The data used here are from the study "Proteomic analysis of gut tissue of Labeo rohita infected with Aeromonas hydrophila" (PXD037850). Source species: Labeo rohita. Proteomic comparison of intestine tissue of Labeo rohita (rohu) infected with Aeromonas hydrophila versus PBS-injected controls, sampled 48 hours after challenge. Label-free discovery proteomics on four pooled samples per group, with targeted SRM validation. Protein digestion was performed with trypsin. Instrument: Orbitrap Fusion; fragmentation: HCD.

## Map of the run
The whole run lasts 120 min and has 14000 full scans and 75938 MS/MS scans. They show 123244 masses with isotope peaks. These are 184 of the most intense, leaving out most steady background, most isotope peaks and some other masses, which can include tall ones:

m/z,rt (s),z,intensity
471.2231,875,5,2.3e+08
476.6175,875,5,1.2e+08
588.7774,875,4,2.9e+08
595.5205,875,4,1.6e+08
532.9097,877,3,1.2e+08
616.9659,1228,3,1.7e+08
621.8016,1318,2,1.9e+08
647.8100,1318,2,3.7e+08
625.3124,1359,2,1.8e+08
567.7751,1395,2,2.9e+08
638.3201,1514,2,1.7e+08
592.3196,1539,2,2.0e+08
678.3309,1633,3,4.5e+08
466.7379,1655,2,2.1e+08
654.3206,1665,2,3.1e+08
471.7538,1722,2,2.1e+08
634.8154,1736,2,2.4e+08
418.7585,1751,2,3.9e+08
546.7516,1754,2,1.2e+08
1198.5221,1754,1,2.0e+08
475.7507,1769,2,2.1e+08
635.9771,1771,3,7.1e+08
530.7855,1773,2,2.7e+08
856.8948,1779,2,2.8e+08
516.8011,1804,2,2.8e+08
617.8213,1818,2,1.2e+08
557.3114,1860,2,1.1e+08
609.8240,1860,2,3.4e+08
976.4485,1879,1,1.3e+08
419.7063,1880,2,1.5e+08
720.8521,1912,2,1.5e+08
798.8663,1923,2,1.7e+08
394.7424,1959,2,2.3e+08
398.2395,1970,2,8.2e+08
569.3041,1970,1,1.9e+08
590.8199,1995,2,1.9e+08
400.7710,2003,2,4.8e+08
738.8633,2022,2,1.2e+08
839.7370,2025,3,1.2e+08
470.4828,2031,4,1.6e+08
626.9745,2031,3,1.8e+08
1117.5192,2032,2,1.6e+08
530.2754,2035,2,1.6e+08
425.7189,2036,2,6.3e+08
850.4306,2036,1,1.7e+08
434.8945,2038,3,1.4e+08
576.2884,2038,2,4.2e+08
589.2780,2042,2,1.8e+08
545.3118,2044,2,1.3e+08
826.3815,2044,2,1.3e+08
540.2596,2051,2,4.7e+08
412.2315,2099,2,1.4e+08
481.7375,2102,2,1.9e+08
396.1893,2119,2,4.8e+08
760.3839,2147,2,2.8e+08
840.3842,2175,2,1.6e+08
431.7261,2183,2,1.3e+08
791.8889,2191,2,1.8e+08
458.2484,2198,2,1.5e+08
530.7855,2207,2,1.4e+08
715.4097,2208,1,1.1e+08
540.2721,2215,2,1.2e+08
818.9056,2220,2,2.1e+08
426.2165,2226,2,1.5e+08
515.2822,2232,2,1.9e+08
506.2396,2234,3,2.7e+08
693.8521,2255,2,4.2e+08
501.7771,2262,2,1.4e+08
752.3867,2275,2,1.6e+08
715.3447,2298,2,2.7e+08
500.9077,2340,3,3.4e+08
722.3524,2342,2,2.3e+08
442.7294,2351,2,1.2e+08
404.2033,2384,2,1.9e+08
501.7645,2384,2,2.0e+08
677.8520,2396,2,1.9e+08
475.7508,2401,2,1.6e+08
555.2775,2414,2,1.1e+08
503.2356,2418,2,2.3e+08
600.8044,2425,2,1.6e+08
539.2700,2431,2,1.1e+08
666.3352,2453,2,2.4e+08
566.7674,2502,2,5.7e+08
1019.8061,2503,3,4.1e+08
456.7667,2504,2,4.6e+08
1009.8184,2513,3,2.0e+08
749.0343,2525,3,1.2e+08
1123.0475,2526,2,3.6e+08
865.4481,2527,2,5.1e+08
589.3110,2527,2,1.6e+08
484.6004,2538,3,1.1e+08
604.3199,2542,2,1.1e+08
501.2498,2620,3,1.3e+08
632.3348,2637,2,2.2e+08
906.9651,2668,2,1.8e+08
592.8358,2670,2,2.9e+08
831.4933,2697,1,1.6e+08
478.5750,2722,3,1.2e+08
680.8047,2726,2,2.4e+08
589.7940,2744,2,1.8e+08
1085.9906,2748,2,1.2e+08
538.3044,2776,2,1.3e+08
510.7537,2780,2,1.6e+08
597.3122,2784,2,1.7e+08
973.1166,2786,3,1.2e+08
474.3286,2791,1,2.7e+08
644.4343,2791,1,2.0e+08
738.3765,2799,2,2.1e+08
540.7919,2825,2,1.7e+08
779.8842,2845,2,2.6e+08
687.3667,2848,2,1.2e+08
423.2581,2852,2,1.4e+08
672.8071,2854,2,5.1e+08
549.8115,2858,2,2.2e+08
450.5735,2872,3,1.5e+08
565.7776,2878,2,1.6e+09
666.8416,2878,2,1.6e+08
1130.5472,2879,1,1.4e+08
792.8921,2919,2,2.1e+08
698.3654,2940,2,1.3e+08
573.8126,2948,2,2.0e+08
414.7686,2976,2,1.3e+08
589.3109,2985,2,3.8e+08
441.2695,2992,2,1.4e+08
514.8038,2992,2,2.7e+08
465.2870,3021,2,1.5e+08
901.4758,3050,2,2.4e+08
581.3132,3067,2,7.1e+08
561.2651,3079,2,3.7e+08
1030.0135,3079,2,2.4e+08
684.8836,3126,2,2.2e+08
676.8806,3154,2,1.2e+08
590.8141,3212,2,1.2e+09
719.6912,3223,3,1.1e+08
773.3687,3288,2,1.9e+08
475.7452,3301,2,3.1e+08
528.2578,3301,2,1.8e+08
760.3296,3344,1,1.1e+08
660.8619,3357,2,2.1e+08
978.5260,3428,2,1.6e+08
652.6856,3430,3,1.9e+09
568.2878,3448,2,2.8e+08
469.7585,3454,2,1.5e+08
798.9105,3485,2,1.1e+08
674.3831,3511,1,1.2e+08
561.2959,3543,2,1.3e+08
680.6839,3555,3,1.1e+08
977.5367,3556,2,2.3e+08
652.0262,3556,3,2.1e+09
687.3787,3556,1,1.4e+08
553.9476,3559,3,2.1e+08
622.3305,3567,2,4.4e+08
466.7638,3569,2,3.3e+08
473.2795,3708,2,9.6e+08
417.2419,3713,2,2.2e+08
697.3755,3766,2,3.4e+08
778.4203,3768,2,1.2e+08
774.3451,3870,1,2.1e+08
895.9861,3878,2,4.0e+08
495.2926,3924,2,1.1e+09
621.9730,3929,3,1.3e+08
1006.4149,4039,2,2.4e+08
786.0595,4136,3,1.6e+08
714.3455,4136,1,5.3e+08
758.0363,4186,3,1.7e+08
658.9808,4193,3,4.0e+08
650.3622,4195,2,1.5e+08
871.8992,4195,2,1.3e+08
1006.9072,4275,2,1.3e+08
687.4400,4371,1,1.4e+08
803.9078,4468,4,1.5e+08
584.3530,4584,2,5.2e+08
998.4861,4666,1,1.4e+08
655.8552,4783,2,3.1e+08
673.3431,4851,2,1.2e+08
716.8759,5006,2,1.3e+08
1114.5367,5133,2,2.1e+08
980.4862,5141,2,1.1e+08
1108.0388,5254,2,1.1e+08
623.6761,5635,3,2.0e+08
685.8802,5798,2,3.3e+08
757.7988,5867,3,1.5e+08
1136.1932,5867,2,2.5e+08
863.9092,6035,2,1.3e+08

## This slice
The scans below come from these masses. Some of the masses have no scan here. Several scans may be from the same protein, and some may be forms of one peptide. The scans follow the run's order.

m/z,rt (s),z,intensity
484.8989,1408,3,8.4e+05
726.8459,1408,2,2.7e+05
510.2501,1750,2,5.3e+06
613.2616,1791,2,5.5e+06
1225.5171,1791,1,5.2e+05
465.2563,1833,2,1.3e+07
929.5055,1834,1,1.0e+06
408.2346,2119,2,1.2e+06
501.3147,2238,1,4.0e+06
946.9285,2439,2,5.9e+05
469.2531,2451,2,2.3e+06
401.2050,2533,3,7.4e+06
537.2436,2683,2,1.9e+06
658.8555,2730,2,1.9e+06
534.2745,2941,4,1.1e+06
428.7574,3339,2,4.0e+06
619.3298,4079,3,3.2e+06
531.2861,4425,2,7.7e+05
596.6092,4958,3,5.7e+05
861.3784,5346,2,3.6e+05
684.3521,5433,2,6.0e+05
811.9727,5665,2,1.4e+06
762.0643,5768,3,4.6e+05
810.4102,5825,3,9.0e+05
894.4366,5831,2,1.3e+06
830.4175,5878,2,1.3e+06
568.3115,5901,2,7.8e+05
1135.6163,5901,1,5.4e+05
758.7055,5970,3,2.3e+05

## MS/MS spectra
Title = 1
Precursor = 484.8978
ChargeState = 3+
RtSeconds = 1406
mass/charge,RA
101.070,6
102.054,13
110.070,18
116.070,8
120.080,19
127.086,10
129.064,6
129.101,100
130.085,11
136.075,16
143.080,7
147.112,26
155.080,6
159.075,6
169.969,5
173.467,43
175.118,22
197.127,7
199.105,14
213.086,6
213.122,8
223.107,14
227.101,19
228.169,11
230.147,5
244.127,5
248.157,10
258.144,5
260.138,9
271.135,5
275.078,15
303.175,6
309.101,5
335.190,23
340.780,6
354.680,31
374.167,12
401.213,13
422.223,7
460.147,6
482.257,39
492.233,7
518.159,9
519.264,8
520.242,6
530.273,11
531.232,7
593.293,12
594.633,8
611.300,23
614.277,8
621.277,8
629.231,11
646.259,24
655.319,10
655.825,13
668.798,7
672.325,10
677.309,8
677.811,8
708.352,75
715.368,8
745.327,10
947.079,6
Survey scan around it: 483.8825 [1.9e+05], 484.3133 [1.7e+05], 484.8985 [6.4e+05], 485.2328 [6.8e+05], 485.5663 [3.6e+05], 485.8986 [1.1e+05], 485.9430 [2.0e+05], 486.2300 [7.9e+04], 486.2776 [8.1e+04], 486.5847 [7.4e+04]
Matched peaks: {"101.070": "Imm-Q", "102.054": "Imm-E", "116.070": "y2-NH3++", "120.080": "Imm-F", "129.101": "y1-H2O", "130.085": "y1-NH3", "147.112": "y1", "228.169": "b2", "230.147": "y2-H2O", "248.157": "y2", "335.190": "y3", "354.680": "y6++", "374.167": "int(PEF)", "482.257": "y4", "518.159": "int(NC[Carbamidomethyl]QD)", "531.232": "int(KNC[Carbamidomethyl]Q)", "593.293": "y5-H2O", "611.300": "y5", "677.309": "y11++", "677.811": "y11++ iso1", "708.352": "y6", "745.327": "b6"}
Assignment: VKNC[Carbamidomethyl]QDPEFSTK - 0.99
Protein: Copine-1 (H4Q32_023384, A0ABQ8MAD7)

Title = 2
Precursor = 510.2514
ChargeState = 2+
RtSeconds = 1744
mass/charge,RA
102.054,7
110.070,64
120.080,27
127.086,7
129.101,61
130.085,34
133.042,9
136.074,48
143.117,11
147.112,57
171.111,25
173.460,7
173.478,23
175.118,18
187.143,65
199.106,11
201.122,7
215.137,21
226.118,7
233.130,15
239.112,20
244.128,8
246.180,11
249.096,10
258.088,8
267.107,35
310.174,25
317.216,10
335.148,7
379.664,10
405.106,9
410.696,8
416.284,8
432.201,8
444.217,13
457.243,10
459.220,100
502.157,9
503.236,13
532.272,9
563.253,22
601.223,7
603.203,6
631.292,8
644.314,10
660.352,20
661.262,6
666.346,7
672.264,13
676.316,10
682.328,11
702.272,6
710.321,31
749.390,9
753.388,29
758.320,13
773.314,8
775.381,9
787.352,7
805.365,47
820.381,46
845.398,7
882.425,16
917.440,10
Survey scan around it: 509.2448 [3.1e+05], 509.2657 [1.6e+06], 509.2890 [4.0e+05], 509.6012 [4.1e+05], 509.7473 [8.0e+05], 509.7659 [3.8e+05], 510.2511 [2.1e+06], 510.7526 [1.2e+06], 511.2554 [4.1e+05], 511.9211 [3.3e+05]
Matched peaks: {"102.054": "Imm-E", "110.070": "Imm-H", "120.080": "Imm-F", "129.101": "y1-H2O", "130.085": "y1-NH3", "136.074": "Imm-Y", "147.112": "y1", "226.118": "int(GPA)", "239.112": "a2", "249.096": "b2-H2O", "267.107": "b2", "310.174": "y2", "457.243": "y3", "563.253": "b6", "682.328": "a7", "710.321": "b7", "753.388": "y7", "882.425": "y8"}
Assignment: HEGPAAFYK - 0.90
Protein: Phosphatidylinositol 4-kinase alpha (ROHU_020870, A0A498N0U4)
Looks chimeric with: TPC[Carbamidomethyl]EDVAVK, charge 2, m/z 509.75; its peaks: b2 199.106, y2 246.180, y3 317.216, y4 416.284, b5 603.203, y6 660.352, b6 702.272, y7 820.381

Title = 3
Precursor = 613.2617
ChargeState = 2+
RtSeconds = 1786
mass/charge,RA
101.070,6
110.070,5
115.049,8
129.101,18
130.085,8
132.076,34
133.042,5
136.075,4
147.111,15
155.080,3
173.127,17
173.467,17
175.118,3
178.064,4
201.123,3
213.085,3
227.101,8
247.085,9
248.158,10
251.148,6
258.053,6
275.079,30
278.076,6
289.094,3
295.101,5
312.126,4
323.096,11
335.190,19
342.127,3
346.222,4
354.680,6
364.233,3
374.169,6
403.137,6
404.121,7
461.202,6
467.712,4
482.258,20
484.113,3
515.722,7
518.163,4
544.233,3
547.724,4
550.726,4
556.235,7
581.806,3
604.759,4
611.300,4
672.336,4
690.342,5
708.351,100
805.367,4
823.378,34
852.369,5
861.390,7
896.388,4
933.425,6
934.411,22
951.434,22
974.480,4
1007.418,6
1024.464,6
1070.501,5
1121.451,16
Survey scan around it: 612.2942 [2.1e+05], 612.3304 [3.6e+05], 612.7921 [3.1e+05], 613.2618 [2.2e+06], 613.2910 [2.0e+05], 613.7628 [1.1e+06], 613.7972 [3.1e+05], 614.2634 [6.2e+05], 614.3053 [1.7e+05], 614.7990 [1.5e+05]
Relative to scan 1, the neutral mass is about 227.16 Da lighter. Shared peaks include scan 1's y1, y2, y3, y4, y5, y6 and y6++. Shifted by that mass: that scan's b6 to 518.163 (b4 here).
Matched peaks: {"101.070": "Imm-Q", "129.101": "y1-H2O", "130.085": "y1-NH3", "133.042": "Imm-C(cam)", "147.111": "y1", "213.085": "int(DP)", "227.101": "int(PE)", "247.085": "a2", "248.158": "y2", "258.053": "b2-NH3", "275.079": "b2", "289.094": "int(C[Carbamidomethyl]Q)", "335.190": "y3", "342.127": "int(DPE)", "354.680": "y6++", "374.169": "int(PEF)", "403.137": "b3", "404.121": "int(C[Carbamidomethyl]QD)", "461.202": "int(PEFS)", "467.712": "y8-NH3++", "482.258": "y4", "518.163": "b4", "547.724": "y9-NH3++", "556.235": "y9++", "611.300": "y5", "690.342": "y6-H2O", "708.351": "y6", "805.367": "y7-H2O", "823.378": "y7", "933.425": "y8-H2O", "934.411": "y8-NH3", "951.434": "y8"}
Assignment: NC[Carbamidomethyl]QDPEFSTK - 0.99
Protein: Copine-1 (H4Q32_023384, A0ABQ8MAD7)

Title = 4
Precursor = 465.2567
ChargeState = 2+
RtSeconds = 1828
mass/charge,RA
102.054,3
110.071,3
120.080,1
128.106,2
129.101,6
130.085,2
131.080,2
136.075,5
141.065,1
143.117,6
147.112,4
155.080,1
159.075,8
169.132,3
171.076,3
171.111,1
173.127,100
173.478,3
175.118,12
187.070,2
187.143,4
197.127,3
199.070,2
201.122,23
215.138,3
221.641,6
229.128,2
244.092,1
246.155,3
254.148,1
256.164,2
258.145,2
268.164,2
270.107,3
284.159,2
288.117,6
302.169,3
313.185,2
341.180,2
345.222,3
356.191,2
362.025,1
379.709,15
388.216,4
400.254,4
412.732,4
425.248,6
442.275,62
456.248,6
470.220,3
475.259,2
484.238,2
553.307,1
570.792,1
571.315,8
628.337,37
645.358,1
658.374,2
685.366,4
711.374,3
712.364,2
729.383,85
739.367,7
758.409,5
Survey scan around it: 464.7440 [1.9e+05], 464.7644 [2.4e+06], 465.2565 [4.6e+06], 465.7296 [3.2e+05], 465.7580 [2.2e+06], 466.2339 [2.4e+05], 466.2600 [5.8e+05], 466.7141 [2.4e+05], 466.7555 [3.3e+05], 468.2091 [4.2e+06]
Matched peaks: {"102.054": "Imm-E", "131.080": "int(TG-CO)", "141.065": "int(TG-H2O)", "143.117": "int(VA-CO)", "159.075": "int(TG)", "169.132": "int(PV-CO)", "171.111": "int(VA)", "173.127": "a2", "175.118": "y1", "187.070": "int(GE)", "187.143": "int(LT-CO)", "197.127": "int(PV)", "201.122": "b2", "215.138": "int(LT)", "221.641": "y4++", "229.128": "y2-NH3", "246.155": "y2", "268.164": "int(PVA)", "270.107": "int(TGE-H2O)", "284.159": "b3-H2O", "288.117": "int(TGE)", "302.169": "b3", "341.180": "b4-H2O", "345.222": "y3", "356.191": "y7-H2O++", "412.732": "y8-H2O++", "425.248": "y4-NH3", "442.275": "y4", "456.248": "p-H2O++", "470.220": "b5-H2O", "553.307": "y5-H2O", "571.315": "y5", "628.337": "y6", "711.374": "y7-H2O", "712.364": "y7-NH3", "729.383": "y7"}
Assignment: SLTGEPVAR - 0.98
Protein: Copine-1 (H4Q32_023384, A0ABQ8MAD7)

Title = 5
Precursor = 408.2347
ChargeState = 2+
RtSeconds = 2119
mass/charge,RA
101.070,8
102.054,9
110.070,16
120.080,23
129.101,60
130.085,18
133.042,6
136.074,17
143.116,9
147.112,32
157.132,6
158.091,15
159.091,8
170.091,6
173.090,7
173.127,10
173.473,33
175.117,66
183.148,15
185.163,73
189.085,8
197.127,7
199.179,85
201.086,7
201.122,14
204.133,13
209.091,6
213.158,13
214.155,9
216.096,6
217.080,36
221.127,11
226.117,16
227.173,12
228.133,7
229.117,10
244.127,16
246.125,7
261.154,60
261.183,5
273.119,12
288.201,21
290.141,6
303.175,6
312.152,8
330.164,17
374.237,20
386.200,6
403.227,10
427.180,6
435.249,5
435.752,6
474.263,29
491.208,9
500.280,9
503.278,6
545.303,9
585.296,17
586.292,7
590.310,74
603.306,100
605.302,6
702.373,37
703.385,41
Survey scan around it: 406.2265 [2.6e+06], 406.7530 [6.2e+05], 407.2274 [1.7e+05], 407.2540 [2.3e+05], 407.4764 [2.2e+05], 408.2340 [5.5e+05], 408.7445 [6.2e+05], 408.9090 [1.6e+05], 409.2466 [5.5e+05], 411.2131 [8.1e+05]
Matched peaks: {"102.054": "Imm-E", "158.091": "y1-NH3", "175.117": "y1", "185.163": "a2", "213.158": "b2", "273.119": "y2-NH3", "290.141": "y2", "386.200": "y3-NH3", "403.227": "y3", "474.263": "y4", "585.296": "y5-H2O", "603.306": "y5", "702.373": "y6"}
Assignment: IVEALDR - 0.99
Protein: endothelin-converting enzyme 1 (ROHU_029939, A0A498LV26)

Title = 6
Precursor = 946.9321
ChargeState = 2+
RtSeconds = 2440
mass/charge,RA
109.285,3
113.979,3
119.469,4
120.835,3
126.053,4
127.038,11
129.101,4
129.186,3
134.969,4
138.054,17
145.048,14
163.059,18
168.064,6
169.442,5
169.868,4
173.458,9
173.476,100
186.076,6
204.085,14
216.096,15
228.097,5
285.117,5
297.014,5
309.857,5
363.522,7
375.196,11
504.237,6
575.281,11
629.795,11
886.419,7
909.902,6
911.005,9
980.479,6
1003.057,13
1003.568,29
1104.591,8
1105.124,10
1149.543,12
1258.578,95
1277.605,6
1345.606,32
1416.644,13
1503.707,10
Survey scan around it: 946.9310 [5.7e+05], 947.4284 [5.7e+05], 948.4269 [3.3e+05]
Matched peaks: {"216.096": "b2", "285.117": "b3-H2O", "375.196": "y3", "504.237": "y4", "575.281": "y5", "629.795": "y11++", "1258.578": "y11", "1345.606": "y12", "1416.644": "y13"}
Assignment: TNSSSASPSEEQLAEAER - 0.90
Protein: Small glutamine-rich tetratricopeptide repeat-containing protein alpha (H4Q32_023704, A0ABQ8M950)

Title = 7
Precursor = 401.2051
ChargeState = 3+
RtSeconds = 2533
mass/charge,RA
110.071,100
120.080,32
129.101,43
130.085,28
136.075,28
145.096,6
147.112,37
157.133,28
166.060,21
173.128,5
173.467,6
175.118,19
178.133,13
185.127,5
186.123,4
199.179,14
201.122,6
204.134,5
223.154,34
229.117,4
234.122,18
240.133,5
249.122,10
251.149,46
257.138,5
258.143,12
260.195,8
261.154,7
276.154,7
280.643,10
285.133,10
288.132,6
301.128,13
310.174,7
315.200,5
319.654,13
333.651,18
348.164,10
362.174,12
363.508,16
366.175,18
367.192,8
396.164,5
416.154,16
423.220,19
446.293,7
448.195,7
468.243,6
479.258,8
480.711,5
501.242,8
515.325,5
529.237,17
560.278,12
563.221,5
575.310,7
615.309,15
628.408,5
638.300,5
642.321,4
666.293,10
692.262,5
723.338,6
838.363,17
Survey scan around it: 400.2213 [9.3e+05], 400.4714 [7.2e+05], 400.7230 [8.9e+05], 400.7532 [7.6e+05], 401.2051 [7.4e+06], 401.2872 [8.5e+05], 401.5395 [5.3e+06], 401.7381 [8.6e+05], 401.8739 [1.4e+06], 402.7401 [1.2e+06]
Matched peaks: {"110.071": "Imm-H", "120.080": "Imm-F", "129.101": "y1-H2O", "130.085": "y1-NH3", "136.075": "Imm-Y", "147.112": "y1", "201.122": "int(ID-CO)", "223.154": "a2", "229.117": "int(ID)", "240.133": "b4++", "251.149": "b2", "257.138": "int(HF-CO)", "258.143": "y2-H2O", "276.154": "y2", "280.643": "y4++", "285.133": "int(HF)", "301.128": "int(YH)", "362.174": "y5++", "363.508": "y8+++", "366.175": "int(HID)", "416.154": "int(DYH)", "423.220": "y3", "448.195": "int(YHF)", "479.258": "b4", "529.237": "int(HIDY)", "560.278": "y4", "563.221": "int(DYHF)", "642.321": "b5", "723.338": "y5", "838.363": "y6"}
Assignment: LHIDYHFEK - 0.99
Protein: Copine-1 (H4Q32_023384, A0ABQ8MAD7)

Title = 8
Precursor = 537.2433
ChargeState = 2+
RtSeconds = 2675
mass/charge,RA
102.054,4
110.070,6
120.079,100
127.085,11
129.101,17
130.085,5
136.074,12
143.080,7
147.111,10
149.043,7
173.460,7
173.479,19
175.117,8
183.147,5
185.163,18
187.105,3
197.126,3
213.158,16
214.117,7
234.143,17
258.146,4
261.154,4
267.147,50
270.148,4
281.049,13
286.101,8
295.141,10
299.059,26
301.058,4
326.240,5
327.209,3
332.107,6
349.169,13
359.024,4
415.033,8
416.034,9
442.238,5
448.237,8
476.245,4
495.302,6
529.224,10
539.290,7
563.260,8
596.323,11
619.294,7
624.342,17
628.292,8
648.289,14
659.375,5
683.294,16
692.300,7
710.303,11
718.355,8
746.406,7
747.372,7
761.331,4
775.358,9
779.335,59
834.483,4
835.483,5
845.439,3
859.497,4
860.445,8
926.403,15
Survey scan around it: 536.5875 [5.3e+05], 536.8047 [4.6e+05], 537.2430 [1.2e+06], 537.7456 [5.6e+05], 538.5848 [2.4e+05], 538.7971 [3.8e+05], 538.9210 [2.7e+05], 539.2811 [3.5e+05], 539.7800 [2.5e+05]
Matched peaks: {"102.054": "Imm-E", "120.079": "Imm-F", "129.101": "y1-H2O", "130.085": "y1-NH3", "147.111": "y1", "234.143": "y2", "267.147": "a2", "295.141": "b2", "332.107": "int(SED)", "349.169": "y3", "448.237": "y4", "563.260": "y5", "692.300": "y6", "761.331": "y7-H2O", "779.335": "y7", "926.403": "y8"}
Assignment: FFSEDVDSK - 0.99
Protein: Complex I assembly factor ACAD9, mitochondrial (H4Q32_023376, A0ABQ8M8F0)
Looks chimeric with: RGIPAEPLFVGHC[Carbamidomethyl]R, charge 3, m/z 536.95; its peaks: y1 175.117, b3 327.209, b5 495.302, y4 529.224, b6 624.342, y5 628.292, y6 775.358

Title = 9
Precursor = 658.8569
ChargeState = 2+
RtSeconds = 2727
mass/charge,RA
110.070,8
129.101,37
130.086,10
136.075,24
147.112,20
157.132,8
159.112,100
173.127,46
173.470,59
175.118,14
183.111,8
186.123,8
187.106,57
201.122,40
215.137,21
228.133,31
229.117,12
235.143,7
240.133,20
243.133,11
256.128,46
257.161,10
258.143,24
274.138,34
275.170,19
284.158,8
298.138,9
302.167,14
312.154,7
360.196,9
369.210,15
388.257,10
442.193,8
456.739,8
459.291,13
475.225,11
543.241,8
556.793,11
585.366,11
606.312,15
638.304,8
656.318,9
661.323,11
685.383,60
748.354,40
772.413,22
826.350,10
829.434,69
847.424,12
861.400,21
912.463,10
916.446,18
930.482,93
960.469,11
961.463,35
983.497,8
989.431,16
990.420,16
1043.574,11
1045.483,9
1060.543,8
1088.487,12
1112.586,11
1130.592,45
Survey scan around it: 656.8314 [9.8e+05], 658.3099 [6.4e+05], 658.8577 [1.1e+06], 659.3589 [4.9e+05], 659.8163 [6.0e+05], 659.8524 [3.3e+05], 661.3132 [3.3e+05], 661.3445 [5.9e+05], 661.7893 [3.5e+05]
Matched peaks: {"129.101": "y1-H2O", "130.086": "y1-NH3", "147.112": "y1", "159.112": "a2", "173.127": "int(SL-CO)", "183.111": "int(SL-H2O)", "187.106": "b2", "201.122": "int(SL)", "215.137": "int(LT)", "256.128": "b3-H2O", "257.161": "y2-H2O", "258.143": "y2-NH3", "274.138": "b3", "275.170": "y2", "284.158": "int(SLT-H2O)", "298.138": "int(PEA)", "302.167": "int(SLT)", "369.210": "b4-H2O", "388.257": "y3", "456.739": "y9-H2O++", "459.291": "y4", "556.793": "y11-H2O++", "685.383": "y6", "772.413": "y7", "829.434": "y8", "912.463": "y9-H2O", "930.482": "y9", "1043.574": "y10", "1112.586": "y11-H2O", "1130.592": "y11"}
Assignment: SVSLTGSPEAIQK - 0.99
Protein: Cartilage acidic protein 1 (H4Q32_004736, A0ABQ8MZ16)

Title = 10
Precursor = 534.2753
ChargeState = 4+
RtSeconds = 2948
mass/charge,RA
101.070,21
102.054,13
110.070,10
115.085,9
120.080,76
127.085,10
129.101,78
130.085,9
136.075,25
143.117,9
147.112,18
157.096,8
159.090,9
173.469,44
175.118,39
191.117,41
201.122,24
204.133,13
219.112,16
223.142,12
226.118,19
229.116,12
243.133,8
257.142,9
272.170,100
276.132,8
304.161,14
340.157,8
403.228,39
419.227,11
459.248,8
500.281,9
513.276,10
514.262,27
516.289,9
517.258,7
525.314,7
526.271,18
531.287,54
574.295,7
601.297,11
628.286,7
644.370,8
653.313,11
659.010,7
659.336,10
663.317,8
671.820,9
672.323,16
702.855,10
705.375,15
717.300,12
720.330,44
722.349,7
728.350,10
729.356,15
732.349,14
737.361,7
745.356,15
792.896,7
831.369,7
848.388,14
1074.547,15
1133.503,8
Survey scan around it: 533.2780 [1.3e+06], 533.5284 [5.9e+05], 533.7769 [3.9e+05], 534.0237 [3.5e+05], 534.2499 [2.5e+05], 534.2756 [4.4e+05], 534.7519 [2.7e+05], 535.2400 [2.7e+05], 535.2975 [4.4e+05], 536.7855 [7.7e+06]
Matched peaks: {"101.070": "Imm-Q", "102.054": "Imm-E", "120.080": "Imm-F", "175.118": "y1", "219.112": "b5-NH3++", "257.142": "y4-H2O++", "304.161": "y2", "340.157": "b4-NH3", "403.228": "y3", "513.276": "y4-H2O", "514.262": "y4-NH3", "531.287": "y4", "644.370": "y5", "659.336": "y11++", "671.820": "b13++", "672.323": "b13++ iso1", "702.855": "y12++", "729.356": "b7", "745.356": "b14++", "792.896": "b15-H2O++", "1074.547": "y9"}
Assignment: GGNKPFQSDKPEGFLQVER with an M+1 precursor - 0.99
Protein: Nucleosome assembly 1-like 4 isoform X1 (ROHU_009206, A0A498L642)

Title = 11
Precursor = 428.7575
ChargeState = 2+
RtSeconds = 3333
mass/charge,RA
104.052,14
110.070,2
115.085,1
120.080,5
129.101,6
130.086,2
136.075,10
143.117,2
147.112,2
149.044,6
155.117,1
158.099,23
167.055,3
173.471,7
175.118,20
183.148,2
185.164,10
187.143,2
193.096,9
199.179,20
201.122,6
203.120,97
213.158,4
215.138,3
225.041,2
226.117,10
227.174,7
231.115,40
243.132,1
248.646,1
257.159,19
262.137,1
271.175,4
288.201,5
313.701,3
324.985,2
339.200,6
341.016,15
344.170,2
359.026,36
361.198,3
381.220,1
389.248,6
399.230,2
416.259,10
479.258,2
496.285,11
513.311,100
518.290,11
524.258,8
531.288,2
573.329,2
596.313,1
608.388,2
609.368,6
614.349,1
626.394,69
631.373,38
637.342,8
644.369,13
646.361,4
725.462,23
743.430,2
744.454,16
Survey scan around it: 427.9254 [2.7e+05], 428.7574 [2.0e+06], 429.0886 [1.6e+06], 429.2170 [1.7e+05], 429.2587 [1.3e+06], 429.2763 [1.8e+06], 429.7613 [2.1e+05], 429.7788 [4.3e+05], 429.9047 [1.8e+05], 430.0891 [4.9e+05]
Matched peaks: {"104.052": "Imm-M", "175.118": "y1", "185.164": "int(VL-CO)", "203.120": "a2", "213.158": "int(VL)", "226.117": "int(PQ)", "231.115": "b2", "248.646": "y4-NH3++", "257.159": "y4++", "271.175": "y2-NH3", "288.201": "y2", "313.701": "y5++", "339.200": "int(LPQ)", "399.230": "y3-NH3", "416.259": "y3", "496.285": "y4-NH3", "513.311": "y4", "609.368": "y5-NH3", "626.394": "y5", "725.462": "y6"}
Assignment: MVLPQIR - 0.99
Protein: Copine-1 (H4Q32_023384, A0ABQ8MAD7)

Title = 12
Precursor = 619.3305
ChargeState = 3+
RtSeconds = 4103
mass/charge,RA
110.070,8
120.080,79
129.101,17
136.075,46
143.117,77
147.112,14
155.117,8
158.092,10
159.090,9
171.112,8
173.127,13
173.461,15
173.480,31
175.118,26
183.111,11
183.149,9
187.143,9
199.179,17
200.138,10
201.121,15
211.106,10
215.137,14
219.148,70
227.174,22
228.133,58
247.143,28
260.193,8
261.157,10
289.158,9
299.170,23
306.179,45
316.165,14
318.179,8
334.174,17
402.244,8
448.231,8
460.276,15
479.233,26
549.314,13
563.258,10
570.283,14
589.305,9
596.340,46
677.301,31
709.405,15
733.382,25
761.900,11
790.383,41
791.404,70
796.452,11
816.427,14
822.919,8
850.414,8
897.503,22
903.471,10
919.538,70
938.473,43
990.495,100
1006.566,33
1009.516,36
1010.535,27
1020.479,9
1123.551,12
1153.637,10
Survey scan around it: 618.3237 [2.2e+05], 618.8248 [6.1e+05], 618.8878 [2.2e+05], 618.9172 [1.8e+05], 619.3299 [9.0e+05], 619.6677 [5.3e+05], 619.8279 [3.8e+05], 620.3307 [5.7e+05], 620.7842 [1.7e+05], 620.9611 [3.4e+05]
Matched peaks: {"110.070": "Imm-H", "120.080": "Imm-F", "136.075": "Imm-Y", "143.117": "a1", "158.092": "y1-NH3", "171.112": "b1", "175.118": "y1", "306.179": "a2", "316.165": "b2-H2O", "334.174": "b2", "460.276": "y8++", "589.305": "b5", "709.405": "y6", "733.382": "y13++", "761.900": "y14++", "850.414": "b7", "919.538": "y8", "1006.566": "y9", "1153.637": "y10"}
Assignment: [Carbamidomethyl]-LYGPTNFSPIINHVAR - 0.85
Protein: Copine-1 (H4Q32_023384, A0ABQ8MAD7)

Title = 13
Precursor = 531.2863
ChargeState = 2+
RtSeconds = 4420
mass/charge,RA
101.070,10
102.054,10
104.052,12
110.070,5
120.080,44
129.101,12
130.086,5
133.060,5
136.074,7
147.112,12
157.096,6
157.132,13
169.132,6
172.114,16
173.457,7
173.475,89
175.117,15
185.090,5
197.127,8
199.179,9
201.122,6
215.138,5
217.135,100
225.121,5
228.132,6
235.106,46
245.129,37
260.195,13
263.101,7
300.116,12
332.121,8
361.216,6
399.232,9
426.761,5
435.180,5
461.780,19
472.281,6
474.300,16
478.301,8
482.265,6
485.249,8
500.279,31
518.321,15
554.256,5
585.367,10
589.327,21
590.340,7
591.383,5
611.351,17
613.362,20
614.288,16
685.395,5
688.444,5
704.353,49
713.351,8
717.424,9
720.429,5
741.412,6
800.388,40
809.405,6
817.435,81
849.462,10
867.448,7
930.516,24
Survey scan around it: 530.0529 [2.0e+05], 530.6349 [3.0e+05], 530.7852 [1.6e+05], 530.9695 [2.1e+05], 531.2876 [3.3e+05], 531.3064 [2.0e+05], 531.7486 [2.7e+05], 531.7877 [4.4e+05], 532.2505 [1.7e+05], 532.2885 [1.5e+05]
Matched peaks: {"104.052": "Imm-M", "175.117": "y1", "217.135": "a2", "245.129": "b2", "361.216": "y3", "474.300": "y4", "589.327": "y5", "704.353": "y6", "817.435": "y7", "930.516": "y8"}
Assignment: MLLDDIVSR - 0.99
Protein: Cartilage acidic protein 1 (H4Q32_004736, A0ABQ8MZ16)
Looks chimeric with: RIETLQEEIAFLK, charge 3, m/z 530.64; its peaks: y1 147.112, y2 260.195, b3 399.232, y4 478.301, b4 500.279, y5 591.383, b5 613.362, y7 849.462

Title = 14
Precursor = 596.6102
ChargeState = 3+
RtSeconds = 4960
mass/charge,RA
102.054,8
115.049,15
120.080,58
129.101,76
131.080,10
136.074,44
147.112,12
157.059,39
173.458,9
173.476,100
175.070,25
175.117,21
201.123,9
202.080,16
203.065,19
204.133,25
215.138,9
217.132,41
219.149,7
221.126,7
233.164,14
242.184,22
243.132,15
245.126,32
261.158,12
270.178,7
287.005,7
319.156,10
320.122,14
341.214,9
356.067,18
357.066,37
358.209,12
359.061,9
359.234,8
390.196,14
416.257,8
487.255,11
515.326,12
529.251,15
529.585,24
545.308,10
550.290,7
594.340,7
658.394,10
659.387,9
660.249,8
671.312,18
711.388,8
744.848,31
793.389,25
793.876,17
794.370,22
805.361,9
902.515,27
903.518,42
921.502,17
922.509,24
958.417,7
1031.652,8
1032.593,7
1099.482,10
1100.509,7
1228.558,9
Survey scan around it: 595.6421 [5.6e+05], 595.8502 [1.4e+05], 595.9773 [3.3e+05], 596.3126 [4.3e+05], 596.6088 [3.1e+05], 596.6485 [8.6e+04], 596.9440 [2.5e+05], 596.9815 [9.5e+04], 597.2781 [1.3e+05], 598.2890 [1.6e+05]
Matched peaks: {"102.054": "Imm-E", "120.080": "Imm-F", "129.101": "y1-H2O", "147.112": "y1", "175.070": "a2", "203.065": "b2", "204.133": "y2", "319.156": "y3", "358.209": "int(PFL)", "390.196": "int(FLE)", "487.255": "int(PFLE)", "529.251": "y13+++", "529.585": "y13+++ iso1", "660.249": "y6-NH3", "671.312": "y11++", "744.848": "y12++", "805.361": "y7"}
Assignment: SDPFLEFFKQDDDGK - 0.99
Protein: Copine-1 (H4Q32_023384, A0ABQ8MAD7)

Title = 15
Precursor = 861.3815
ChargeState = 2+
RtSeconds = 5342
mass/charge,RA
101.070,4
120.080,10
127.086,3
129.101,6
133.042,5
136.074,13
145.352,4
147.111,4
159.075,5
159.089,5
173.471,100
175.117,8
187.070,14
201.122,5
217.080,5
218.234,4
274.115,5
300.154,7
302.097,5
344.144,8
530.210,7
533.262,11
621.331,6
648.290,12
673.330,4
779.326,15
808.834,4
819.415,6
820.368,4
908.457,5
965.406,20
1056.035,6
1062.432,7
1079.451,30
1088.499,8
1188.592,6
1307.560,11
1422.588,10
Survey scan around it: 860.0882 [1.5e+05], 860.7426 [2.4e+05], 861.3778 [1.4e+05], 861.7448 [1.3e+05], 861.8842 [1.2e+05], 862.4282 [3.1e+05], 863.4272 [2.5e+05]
Matched peaks: {"101.070": "Imm-Q", "159.075": "a2", "159.089": "Imm-W", "175.117": "y1", "187.070": "b2", "300.154": "b3", "344.144": "int(LDD)", "530.210": "b5", "533.262": "y4", "648.290": "y5", "779.326": "y6", "965.406": "y7", "1062.432": "y8-NH3", "1079.451": "y8", "1307.560": "y10", "1422.588": "y11"}
Assignment: DALDDLNWMDEQTR - 0.90
Protein: endothelin-converting enzyme 1 (ROHU_029939, A0A498LV26)

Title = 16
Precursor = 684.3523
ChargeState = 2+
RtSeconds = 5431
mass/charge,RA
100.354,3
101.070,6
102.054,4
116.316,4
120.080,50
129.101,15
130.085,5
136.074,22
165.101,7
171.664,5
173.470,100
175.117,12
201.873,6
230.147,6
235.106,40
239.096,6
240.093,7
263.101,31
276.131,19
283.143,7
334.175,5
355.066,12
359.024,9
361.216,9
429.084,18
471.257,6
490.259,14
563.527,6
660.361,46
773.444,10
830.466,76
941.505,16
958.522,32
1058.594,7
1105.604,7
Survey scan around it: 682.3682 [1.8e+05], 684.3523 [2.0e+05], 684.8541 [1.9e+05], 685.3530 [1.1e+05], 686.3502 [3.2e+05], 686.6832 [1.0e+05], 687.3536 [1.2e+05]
Matched peaks: {"101.070": "Imm-Q", "102.054": "Imm-E", "120.080": "Imm-F", "175.117": "y1", "235.106": "a2", "263.101": "b2", "276.131": "int(FQ)", "361.216": "y3", "471.257": "y9-NH3++", "490.259": "y4", "660.361": "y6", "773.444": "y7", "830.466": "y8", "941.505": "y9-NH3", "958.522": "y9"}
Assignment: DFFQGLGIESVR - 0.99
Protein: Copine-1 (H4Q32_023384, A0ABQ8MAD7)

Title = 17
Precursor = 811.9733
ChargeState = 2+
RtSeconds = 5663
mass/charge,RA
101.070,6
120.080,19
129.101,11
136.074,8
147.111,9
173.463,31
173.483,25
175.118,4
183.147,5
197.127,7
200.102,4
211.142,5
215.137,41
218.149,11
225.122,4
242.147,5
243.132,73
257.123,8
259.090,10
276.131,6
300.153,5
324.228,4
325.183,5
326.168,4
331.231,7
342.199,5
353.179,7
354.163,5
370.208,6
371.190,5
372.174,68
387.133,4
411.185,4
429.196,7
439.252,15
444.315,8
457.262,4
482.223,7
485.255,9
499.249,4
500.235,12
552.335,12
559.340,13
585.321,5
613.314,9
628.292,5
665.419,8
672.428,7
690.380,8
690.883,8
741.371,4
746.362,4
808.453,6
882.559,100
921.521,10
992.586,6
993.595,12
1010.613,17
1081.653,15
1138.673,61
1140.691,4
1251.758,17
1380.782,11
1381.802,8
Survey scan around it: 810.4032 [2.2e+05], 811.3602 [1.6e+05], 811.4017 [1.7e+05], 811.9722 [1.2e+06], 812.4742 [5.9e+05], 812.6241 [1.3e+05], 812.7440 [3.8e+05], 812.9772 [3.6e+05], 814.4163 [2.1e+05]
Matched peaks: {"101.070": "Imm-Q", "129.101": "y1-H2O", "147.111": "y1", "183.147": "int(PL-CO)", "200.102": "int(AQ)", "211.142": "int(PL)", "215.137": "a2", "218.149": "y2", "225.122": "b2-H2O", "242.147": "int(LGA)", "243.132": "b2", "257.123": "int(GAQ)", "259.090": "int(EE)", "300.153": "int(ELG)", "324.228": "int(PLI)", "331.231": "y3", "342.199": "int(LID)", "354.163": "b3-H2O", "370.208": "int(LGAQ)", "371.190": "int(ELGA)", "372.174": "b3", "429.196": "int(EELG)", "439.252": "int(PLID)", "444.315": "y4", "457.262": "a4", "485.255": "b4", "552.335": "int(PLIDL)", "559.340": "y5", "585.321": "a6", "613.314": "b6", "665.419": "int(PLIDLI)", "672.428": "y6", "741.371": "b7", "882.559": "y8", "993.595": "y9-NH3", "1010.613": "y9", "1081.653": "y10", "1138.673": "y11", "1251.758": "y12"}
Assignment: IEELGAQPLIDLIAK - 0.99
Protein: endothelin-converting enzyme 1 (ROHU_029939, A0A498LV26)

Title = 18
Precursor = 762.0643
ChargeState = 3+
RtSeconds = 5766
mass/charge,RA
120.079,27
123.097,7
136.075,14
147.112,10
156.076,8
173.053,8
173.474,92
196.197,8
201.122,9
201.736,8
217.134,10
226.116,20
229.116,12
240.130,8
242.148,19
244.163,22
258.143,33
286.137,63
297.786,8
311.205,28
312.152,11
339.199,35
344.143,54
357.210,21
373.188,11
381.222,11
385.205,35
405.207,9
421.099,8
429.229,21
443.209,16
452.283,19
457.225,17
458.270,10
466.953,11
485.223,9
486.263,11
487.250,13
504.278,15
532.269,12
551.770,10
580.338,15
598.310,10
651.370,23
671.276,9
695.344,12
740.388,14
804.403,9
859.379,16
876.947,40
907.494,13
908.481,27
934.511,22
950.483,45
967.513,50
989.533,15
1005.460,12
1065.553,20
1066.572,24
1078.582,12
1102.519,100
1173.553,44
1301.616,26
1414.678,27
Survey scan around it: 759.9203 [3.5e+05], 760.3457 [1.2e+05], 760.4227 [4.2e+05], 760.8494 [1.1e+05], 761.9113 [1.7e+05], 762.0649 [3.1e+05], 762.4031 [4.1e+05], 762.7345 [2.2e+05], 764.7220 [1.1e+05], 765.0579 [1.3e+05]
Matched peaks: {"120.079": "Imm-F", "136.075": "Imm-Y", "147.112": "y1", "173.053": "b2", "226.116": "int(PAG)", "242.148": "int(AGI)", "244.163": "y2", "258.143": "a3", "286.137": "b3", "339.199": "int(PAGI)", "357.210": "a4", "381.222": "y3", "385.205": "b4", "452.283": "int(PAGIL)", "504.278": "a5", "532.269": "b5", "551.770": "y9++", "580.338": "int(PAGILQ)", "695.344": "y6", "876.947": "y16++", "950.483": "y17++", "1005.460": "y8", "1102.519": "y9", "1173.553": "y10", "1301.616": "y11", "1414.678": "y12"}
Assignment: N[Deamidated]GIVFPAGILQAPFYAQDHPK - 0.95
Protein: endothelin-converting enzyme 1 (ROHU_029939, A0A498LV26)

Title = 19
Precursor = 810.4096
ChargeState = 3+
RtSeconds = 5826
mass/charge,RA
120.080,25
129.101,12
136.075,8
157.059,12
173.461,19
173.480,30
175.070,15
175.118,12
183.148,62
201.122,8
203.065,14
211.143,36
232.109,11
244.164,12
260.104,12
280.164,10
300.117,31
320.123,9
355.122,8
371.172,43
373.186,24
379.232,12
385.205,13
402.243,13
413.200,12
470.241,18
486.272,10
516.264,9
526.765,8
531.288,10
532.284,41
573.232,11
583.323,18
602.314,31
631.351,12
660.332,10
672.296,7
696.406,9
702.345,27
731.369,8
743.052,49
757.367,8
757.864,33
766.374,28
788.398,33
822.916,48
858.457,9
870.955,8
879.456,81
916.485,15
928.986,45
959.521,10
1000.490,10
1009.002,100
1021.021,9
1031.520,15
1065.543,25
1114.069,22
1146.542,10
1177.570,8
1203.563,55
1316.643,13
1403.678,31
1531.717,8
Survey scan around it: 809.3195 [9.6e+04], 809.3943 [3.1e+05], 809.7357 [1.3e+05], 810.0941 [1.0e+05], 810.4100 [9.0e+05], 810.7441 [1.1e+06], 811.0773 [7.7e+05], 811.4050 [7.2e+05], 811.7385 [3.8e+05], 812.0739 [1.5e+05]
Matched peaks: {"175.070": "a2", "175.118": "y1", "183.148": "int(PL-CO)", "201.122": "int(SI)", "203.065": "b2", "211.143": "int(PL)", "232.109": "int(C[Carbamidomethyl]V-CO)", "260.104": "int(C[Carbamidomethyl]V)", "300.117": "b3", "371.172": "int(PLC[Carbamidomethyl])", "373.186": "int(LC[Carbamidomethyl]V)", "385.205": "a4", "402.243": "y3", "413.200": "b4", "470.241": "int(PLC[Carbamidomethyl]V)", "486.272": "int(LC[Carbamidomethyl]VL)", "516.264": "y8++", "531.288": "y4", "573.232": "b5", "583.323": "int(PLC[Carbamidomethyl]VL)", "602.314": "y5", "672.296": "b6", "696.406": "int(PLC[Carbamidomethyl]VLL)", "702.345": "y12++", "743.052": "y19+++", "757.367": "y13-H2O++", "757.864": "y13-NH3++", "766.374": "y13++", "788.398": "y6", "822.916": "y14++", "879.456": "y15++", "916.485": "y7", "928.986": "y16++", "1000.490": "y17-NH3++", "1009.002": "y17++", "1031.520": "y8", "1065.543": "y18++", "1114.069": "y19++", "1146.542": "y9", "1203.563": "y10", "1316.643": "y11", "1403.678": "y12"}
Assignment: SDPLC[Carbamidomethyl]VLLQSIGDDKWAEVQR - 0.99
Protein: Copine-1 (H4Q32_023384, A0ABQ8MAD7)

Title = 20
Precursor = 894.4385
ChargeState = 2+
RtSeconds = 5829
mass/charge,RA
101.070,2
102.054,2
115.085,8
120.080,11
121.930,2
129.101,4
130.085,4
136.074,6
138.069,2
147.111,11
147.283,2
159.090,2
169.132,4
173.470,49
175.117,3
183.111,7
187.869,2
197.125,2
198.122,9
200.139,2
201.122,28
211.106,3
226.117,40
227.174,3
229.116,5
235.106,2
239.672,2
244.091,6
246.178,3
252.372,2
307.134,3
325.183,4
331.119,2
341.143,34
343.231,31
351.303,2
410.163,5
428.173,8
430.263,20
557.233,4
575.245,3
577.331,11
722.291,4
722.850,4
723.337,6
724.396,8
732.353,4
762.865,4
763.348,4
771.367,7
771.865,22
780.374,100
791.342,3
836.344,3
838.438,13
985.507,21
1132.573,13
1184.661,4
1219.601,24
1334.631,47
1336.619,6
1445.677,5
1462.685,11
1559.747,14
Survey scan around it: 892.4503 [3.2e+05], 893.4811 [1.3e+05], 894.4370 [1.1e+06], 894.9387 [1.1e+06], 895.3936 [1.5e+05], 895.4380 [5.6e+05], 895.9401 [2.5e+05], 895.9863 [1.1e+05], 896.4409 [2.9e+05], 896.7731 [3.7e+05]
Matched peaks: {"101.070": "Imm-Q", "102.054": "a1", "120.080": "Imm-F", "129.101": "y1-H2O", "130.085": "y1-NH3", "147.111": "y1", "169.132": "int(VP-CO)", "197.125": "int(VP)", "198.122": "int(PQ-CO)", "201.122": "a2", "211.106": "b2-H2O", "226.117": "int(PQ)", "229.116": "b2", "235.106": "int(SF)", "244.091": "int(QD)", "246.178": "y2", "325.183": "int(VPQ)", "341.143": "int(PQD)", "343.231": "y3", "428.173": "int(PQDS)", "430.263": "y4", "575.245": "int(PQDSF)", "577.331": "y5", "723.337": "y12-NH3++", "724.396": "y6", "771.367": "y13-H2O++", "771.865": "y13-NH3++", "780.374": "y13++", "838.438": "y7", "985.507": "y8", "1132.573": "y9", "1219.601": "y10", "1334.631": "y11", "1462.685": "y12", "1559.747": "y13"}
Assignment: EVPQDSFFNFFSPVK - 0.99
Protein: Nucleosome assembly 1-like 4 isoform X1 (ROHU_009206, A0A498L642)

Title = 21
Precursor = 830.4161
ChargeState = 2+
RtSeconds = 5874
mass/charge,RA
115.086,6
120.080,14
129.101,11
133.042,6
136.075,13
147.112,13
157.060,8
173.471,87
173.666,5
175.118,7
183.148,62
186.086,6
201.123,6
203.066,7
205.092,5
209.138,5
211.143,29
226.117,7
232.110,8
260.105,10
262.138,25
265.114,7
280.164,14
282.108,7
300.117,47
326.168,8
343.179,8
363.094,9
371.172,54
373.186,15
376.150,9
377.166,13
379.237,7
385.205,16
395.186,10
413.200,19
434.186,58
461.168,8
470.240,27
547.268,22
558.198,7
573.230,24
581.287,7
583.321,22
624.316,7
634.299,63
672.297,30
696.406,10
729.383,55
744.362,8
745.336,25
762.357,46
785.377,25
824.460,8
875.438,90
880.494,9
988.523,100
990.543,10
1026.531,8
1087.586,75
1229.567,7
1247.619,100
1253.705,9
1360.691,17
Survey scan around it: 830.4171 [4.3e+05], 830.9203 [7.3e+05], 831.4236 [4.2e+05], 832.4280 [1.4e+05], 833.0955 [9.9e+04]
Relative to scan 19, this peptide measures about 769.39 Da lighter. The peaks in common include that scan's b2, b3, b4, b5 and b6. Moved by the same mass, divided by the ion's charge: that scan's y8 to 262.138 (y2 here), y10 to 434.186 (y4 here), y12 to 634.299 (y6 here), y17++ to 624.316 (y11++ here), y19++ to 729.383 (y13++ here).
Matched peaks: {"129.101": "y1-H2O", "133.042": "Imm-C(cam)", "147.112": "y1", "183.148": "int(PL-CO)", "201.123": "int(SI)", "203.066": "b2", "211.143": "int(PL)", "232.110": "int(C[Carbamidomethyl]V-CO)", "260.105": "int(C[Carbamidomethyl]V)", "262.138": "y2", "282.108": "b3-H2O", "300.117": "b3", "326.168": "int(DPL)", "371.172": "int(PLC[Carbamidomethyl])", "373.186": "int(LC[Carbamidomethyl]V)", "377.166": "y3", "385.205": "a4", "395.186": "b4-H2O", "413.200": "b4", "434.186": "y4", "470.240": "int(PLC[Carbamidomethyl]V)", "547.268": "y5", "573.230": "b5", "583.321": "int(PLC[Carbamidomethyl]VL)", "624.316": "y11++", "634.299": "y6", "672.297": "b6", "696.406": "int(PLC[Carbamidomethyl]VLL)", "729.383": "y13++", "745.336": "y7-NH3", "762.357": "y7", "785.377": "b7", "875.438": "y8", "988.523": "y9", "1026.531": "b9", "1087.586": "y10", "1247.619": "y11", "1360.691": "y12"}
Assignment: SDPLC[Carbamidomethyl]VLLQSIGDDK - 0.99
Protein: Copine-1 (H4Q32_023384, A0ABQ8MAD7)

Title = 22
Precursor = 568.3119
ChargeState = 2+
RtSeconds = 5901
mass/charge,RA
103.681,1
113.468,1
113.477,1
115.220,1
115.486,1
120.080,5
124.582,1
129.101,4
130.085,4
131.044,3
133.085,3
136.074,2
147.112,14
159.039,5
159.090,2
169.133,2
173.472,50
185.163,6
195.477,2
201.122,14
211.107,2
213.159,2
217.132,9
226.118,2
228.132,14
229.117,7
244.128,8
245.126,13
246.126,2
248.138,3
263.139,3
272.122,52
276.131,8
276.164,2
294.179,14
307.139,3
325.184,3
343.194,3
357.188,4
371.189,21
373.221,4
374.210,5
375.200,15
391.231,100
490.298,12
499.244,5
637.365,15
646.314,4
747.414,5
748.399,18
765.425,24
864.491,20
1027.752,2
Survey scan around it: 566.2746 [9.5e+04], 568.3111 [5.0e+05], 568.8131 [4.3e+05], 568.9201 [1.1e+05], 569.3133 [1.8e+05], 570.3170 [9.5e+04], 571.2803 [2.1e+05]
Matched peaks: {"120.080": "Imm-F", "129.101": "y1-H2O", "130.085": "y1-NH3", "131.044": "a1", "147.112": "y1", "159.039": "b1", "185.163": "int(IV-CO)", "213.159": "int(IV)", "217.132": "int(PF-CO)", "228.132": "int(VQ)", "244.128": "a2", "245.126": "int(PF)", "248.138": "int(QF-CO)", "272.122": "b2", "276.131": "int(QF)", "294.179": "y2", "343.194": "a3", "371.189": "b3", "373.221": "y3-H2O", "375.200": "int(VQF)", "391.231": "y3", "490.298": "y4", "499.244": "b4", "637.365": "y5", "646.314": "b5", "748.399": "y6-NH3", "765.425": "y6", "864.491": "y7"}
Assignment: [Carbamyl]-DIVQFVPFK - 0.90
Protein: Copine-1 (H4Q32_023384, A0ABQ8MAD7)

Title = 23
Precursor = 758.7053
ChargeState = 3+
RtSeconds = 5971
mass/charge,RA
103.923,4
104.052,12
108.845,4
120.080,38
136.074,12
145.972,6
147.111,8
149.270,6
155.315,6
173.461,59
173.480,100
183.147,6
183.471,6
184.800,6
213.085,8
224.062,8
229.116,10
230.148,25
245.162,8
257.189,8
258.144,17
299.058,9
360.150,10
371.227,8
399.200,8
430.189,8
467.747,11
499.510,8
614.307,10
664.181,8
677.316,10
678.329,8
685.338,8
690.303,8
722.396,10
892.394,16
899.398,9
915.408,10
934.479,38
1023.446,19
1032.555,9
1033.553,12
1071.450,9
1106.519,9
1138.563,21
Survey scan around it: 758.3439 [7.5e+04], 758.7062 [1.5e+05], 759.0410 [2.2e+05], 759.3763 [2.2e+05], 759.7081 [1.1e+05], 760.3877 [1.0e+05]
Matched peaks: {"104.052": "Imm-M", "120.080": "Imm-F", "136.074": "Imm-Y", "147.111": "y1", "360.150": "int(FPD)", "430.189": "b4", "467.747": "y8++", "614.307": "b6", "722.396": "y6", "892.394": "b8", "934.479": "y8", "1023.446": "b9", "1138.563": "y10"}
Assignment: DKADAIYDMIGFPDFILDSK - 0.90
Protein: endothelin-converting enzyme 1 (ROHU_029939, A0A498LV26)

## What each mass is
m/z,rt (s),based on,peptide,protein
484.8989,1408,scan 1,VKNC[Carbamidomethyl]QDPEFSTK,Copine-1 (A0ABQ8MAD7)
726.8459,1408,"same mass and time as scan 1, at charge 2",VKNC[Carbamidomethyl]QDPEFSTK,Copine-1 (A0ABQ8MAD7)
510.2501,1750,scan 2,HEGPAAFYK,Phosphatidylinositol 4-kinase alpha (A0A498N0U4)
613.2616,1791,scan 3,NC[Carbamidomethyl]QDPEFSTK,Copine-1 (A0ABQ8MAD7)
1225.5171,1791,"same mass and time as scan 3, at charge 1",NC[Carbamidomethyl]QDPEFSTK,Copine-1 (A0ABQ8MAD7)
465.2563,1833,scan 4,SLTGEPVAR,Copine-1 (A0ABQ8MAD7)
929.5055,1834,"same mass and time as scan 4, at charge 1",SLTGEPVAR,Copine-1 (A0ABQ8MAD7)
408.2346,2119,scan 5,IVEALDR,endothelin-converting enzyme 1 (A0A498LV26)
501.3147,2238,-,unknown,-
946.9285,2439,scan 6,TNSSSASPSEEQLAEAER,Small glutamine-rich tetratricopeptide repeat-containing protein alpha (A0ABQ8M950)
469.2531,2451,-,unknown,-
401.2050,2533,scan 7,LHIDYHFEK,Copine-1 (A0ABQ8MAD7)
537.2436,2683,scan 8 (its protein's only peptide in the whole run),FFSEDVDSK,"Complex I assembly factor ACAD9, mitochondrial (A0ABQ8M8F0) (rests on one peptide)"
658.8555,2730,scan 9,SVSLTGSPEAIQK,Cartilage acidic protein 1 (A0ABQ8MZ16)
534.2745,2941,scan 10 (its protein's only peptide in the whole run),GGNKPFQSDKPEGFLQVER with an M+1 precursor,Nucleosome assembly 1-like 4 isoform X1 (A0A498L642) (rests on one peptide)
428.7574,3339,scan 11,MVLPQIR,Copine-1 (A0ABQ8MAD7)
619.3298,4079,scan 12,[Carbamidomethyl]-LYGPTNFSPIINHVAR,Copine-1 (A0ABQ8MAD7)
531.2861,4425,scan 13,MLLDDIVSR,Cartilage acidic protein 1 (A0ABQ8MZ16)
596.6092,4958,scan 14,SDPFLEFFKQDDDGK,Copine-1 (A0ABQ8MAD7)
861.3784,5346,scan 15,DALDDLNWMDEQTR,endothelin-converting enzyme 1 (A0A498LV26)
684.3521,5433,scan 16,DFFQGLGIESVR,Copine-1 (A0ABQ8MAD7)
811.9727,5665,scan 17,IEELGAQPLIDLIAK,endothelin-converting enzyme 1 (A0A498LV26)
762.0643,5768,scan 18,N[Deamidated]GIVFPAGILQAPFYAQDHPK,endothelin-converting enzyme 1 (A0A498LV26)
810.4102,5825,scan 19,SDPLC[Carbamidomethyl]VLLQSIGDDKWAEVQR,Copine-1 (A0ABQ8MAD7)
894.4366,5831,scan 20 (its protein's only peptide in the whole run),EVPQDSFFNFFSPVK,Nucleosome assembly 1-like 4 isoform X1 (A0A498L642) (rests on one peptide)
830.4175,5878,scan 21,SDPLC[Carbamidomethyl]VLLQSIGDDK,Copine-1 (A0ABQ8MAD7)
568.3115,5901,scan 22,[Carbamyl]-DIVQFVPFK,Copine-1 (A0ABQ8MAD7)
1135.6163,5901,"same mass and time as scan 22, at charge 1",[Carbamyl]-DIVQFVPFK,Copine-1 (A0ABQ8MAD7)
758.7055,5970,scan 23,DKADAIYDMIGFPDFILDSK,endothelin-converting enzyme 1 (A0A498LV26)

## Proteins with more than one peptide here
- Scans 1, 3, 4, 7, 11, 12, 14, 16, 19, 21 and 22: 11 peptides of Copine-1 (H4Q32_023384, A0ABQ8MAD7). These scans cover residues 405-416, 991-1011, 1015-1035, 1168-1182, 1388-1410 and 1480-1497 of its 1538 residues.
- Scans 5, 15, 17, 18 and 23: 5 peptides of endothelin-converting enzyme 1 (ROHU_029939, A0A498LV26). These scans cover residues 98-104, 179-193, 440-453, 458-477 and 537-557 of its 1137 residues.
- Scans 9 and 13: 2 peptides of Cartilage acidic protein 1 (H4Q32_004736, A0ABQ8MZ16). These scans cover residues 667-679 and 682-690 of its 1897 residues.
- Scans 10 and 20: 2 peptides of Nucleosome assembly 1-like 4 isoform X1 (ROHU_009206, A0A498L642). These scans cover residues 40-58 and 288-302 of its 388 residues.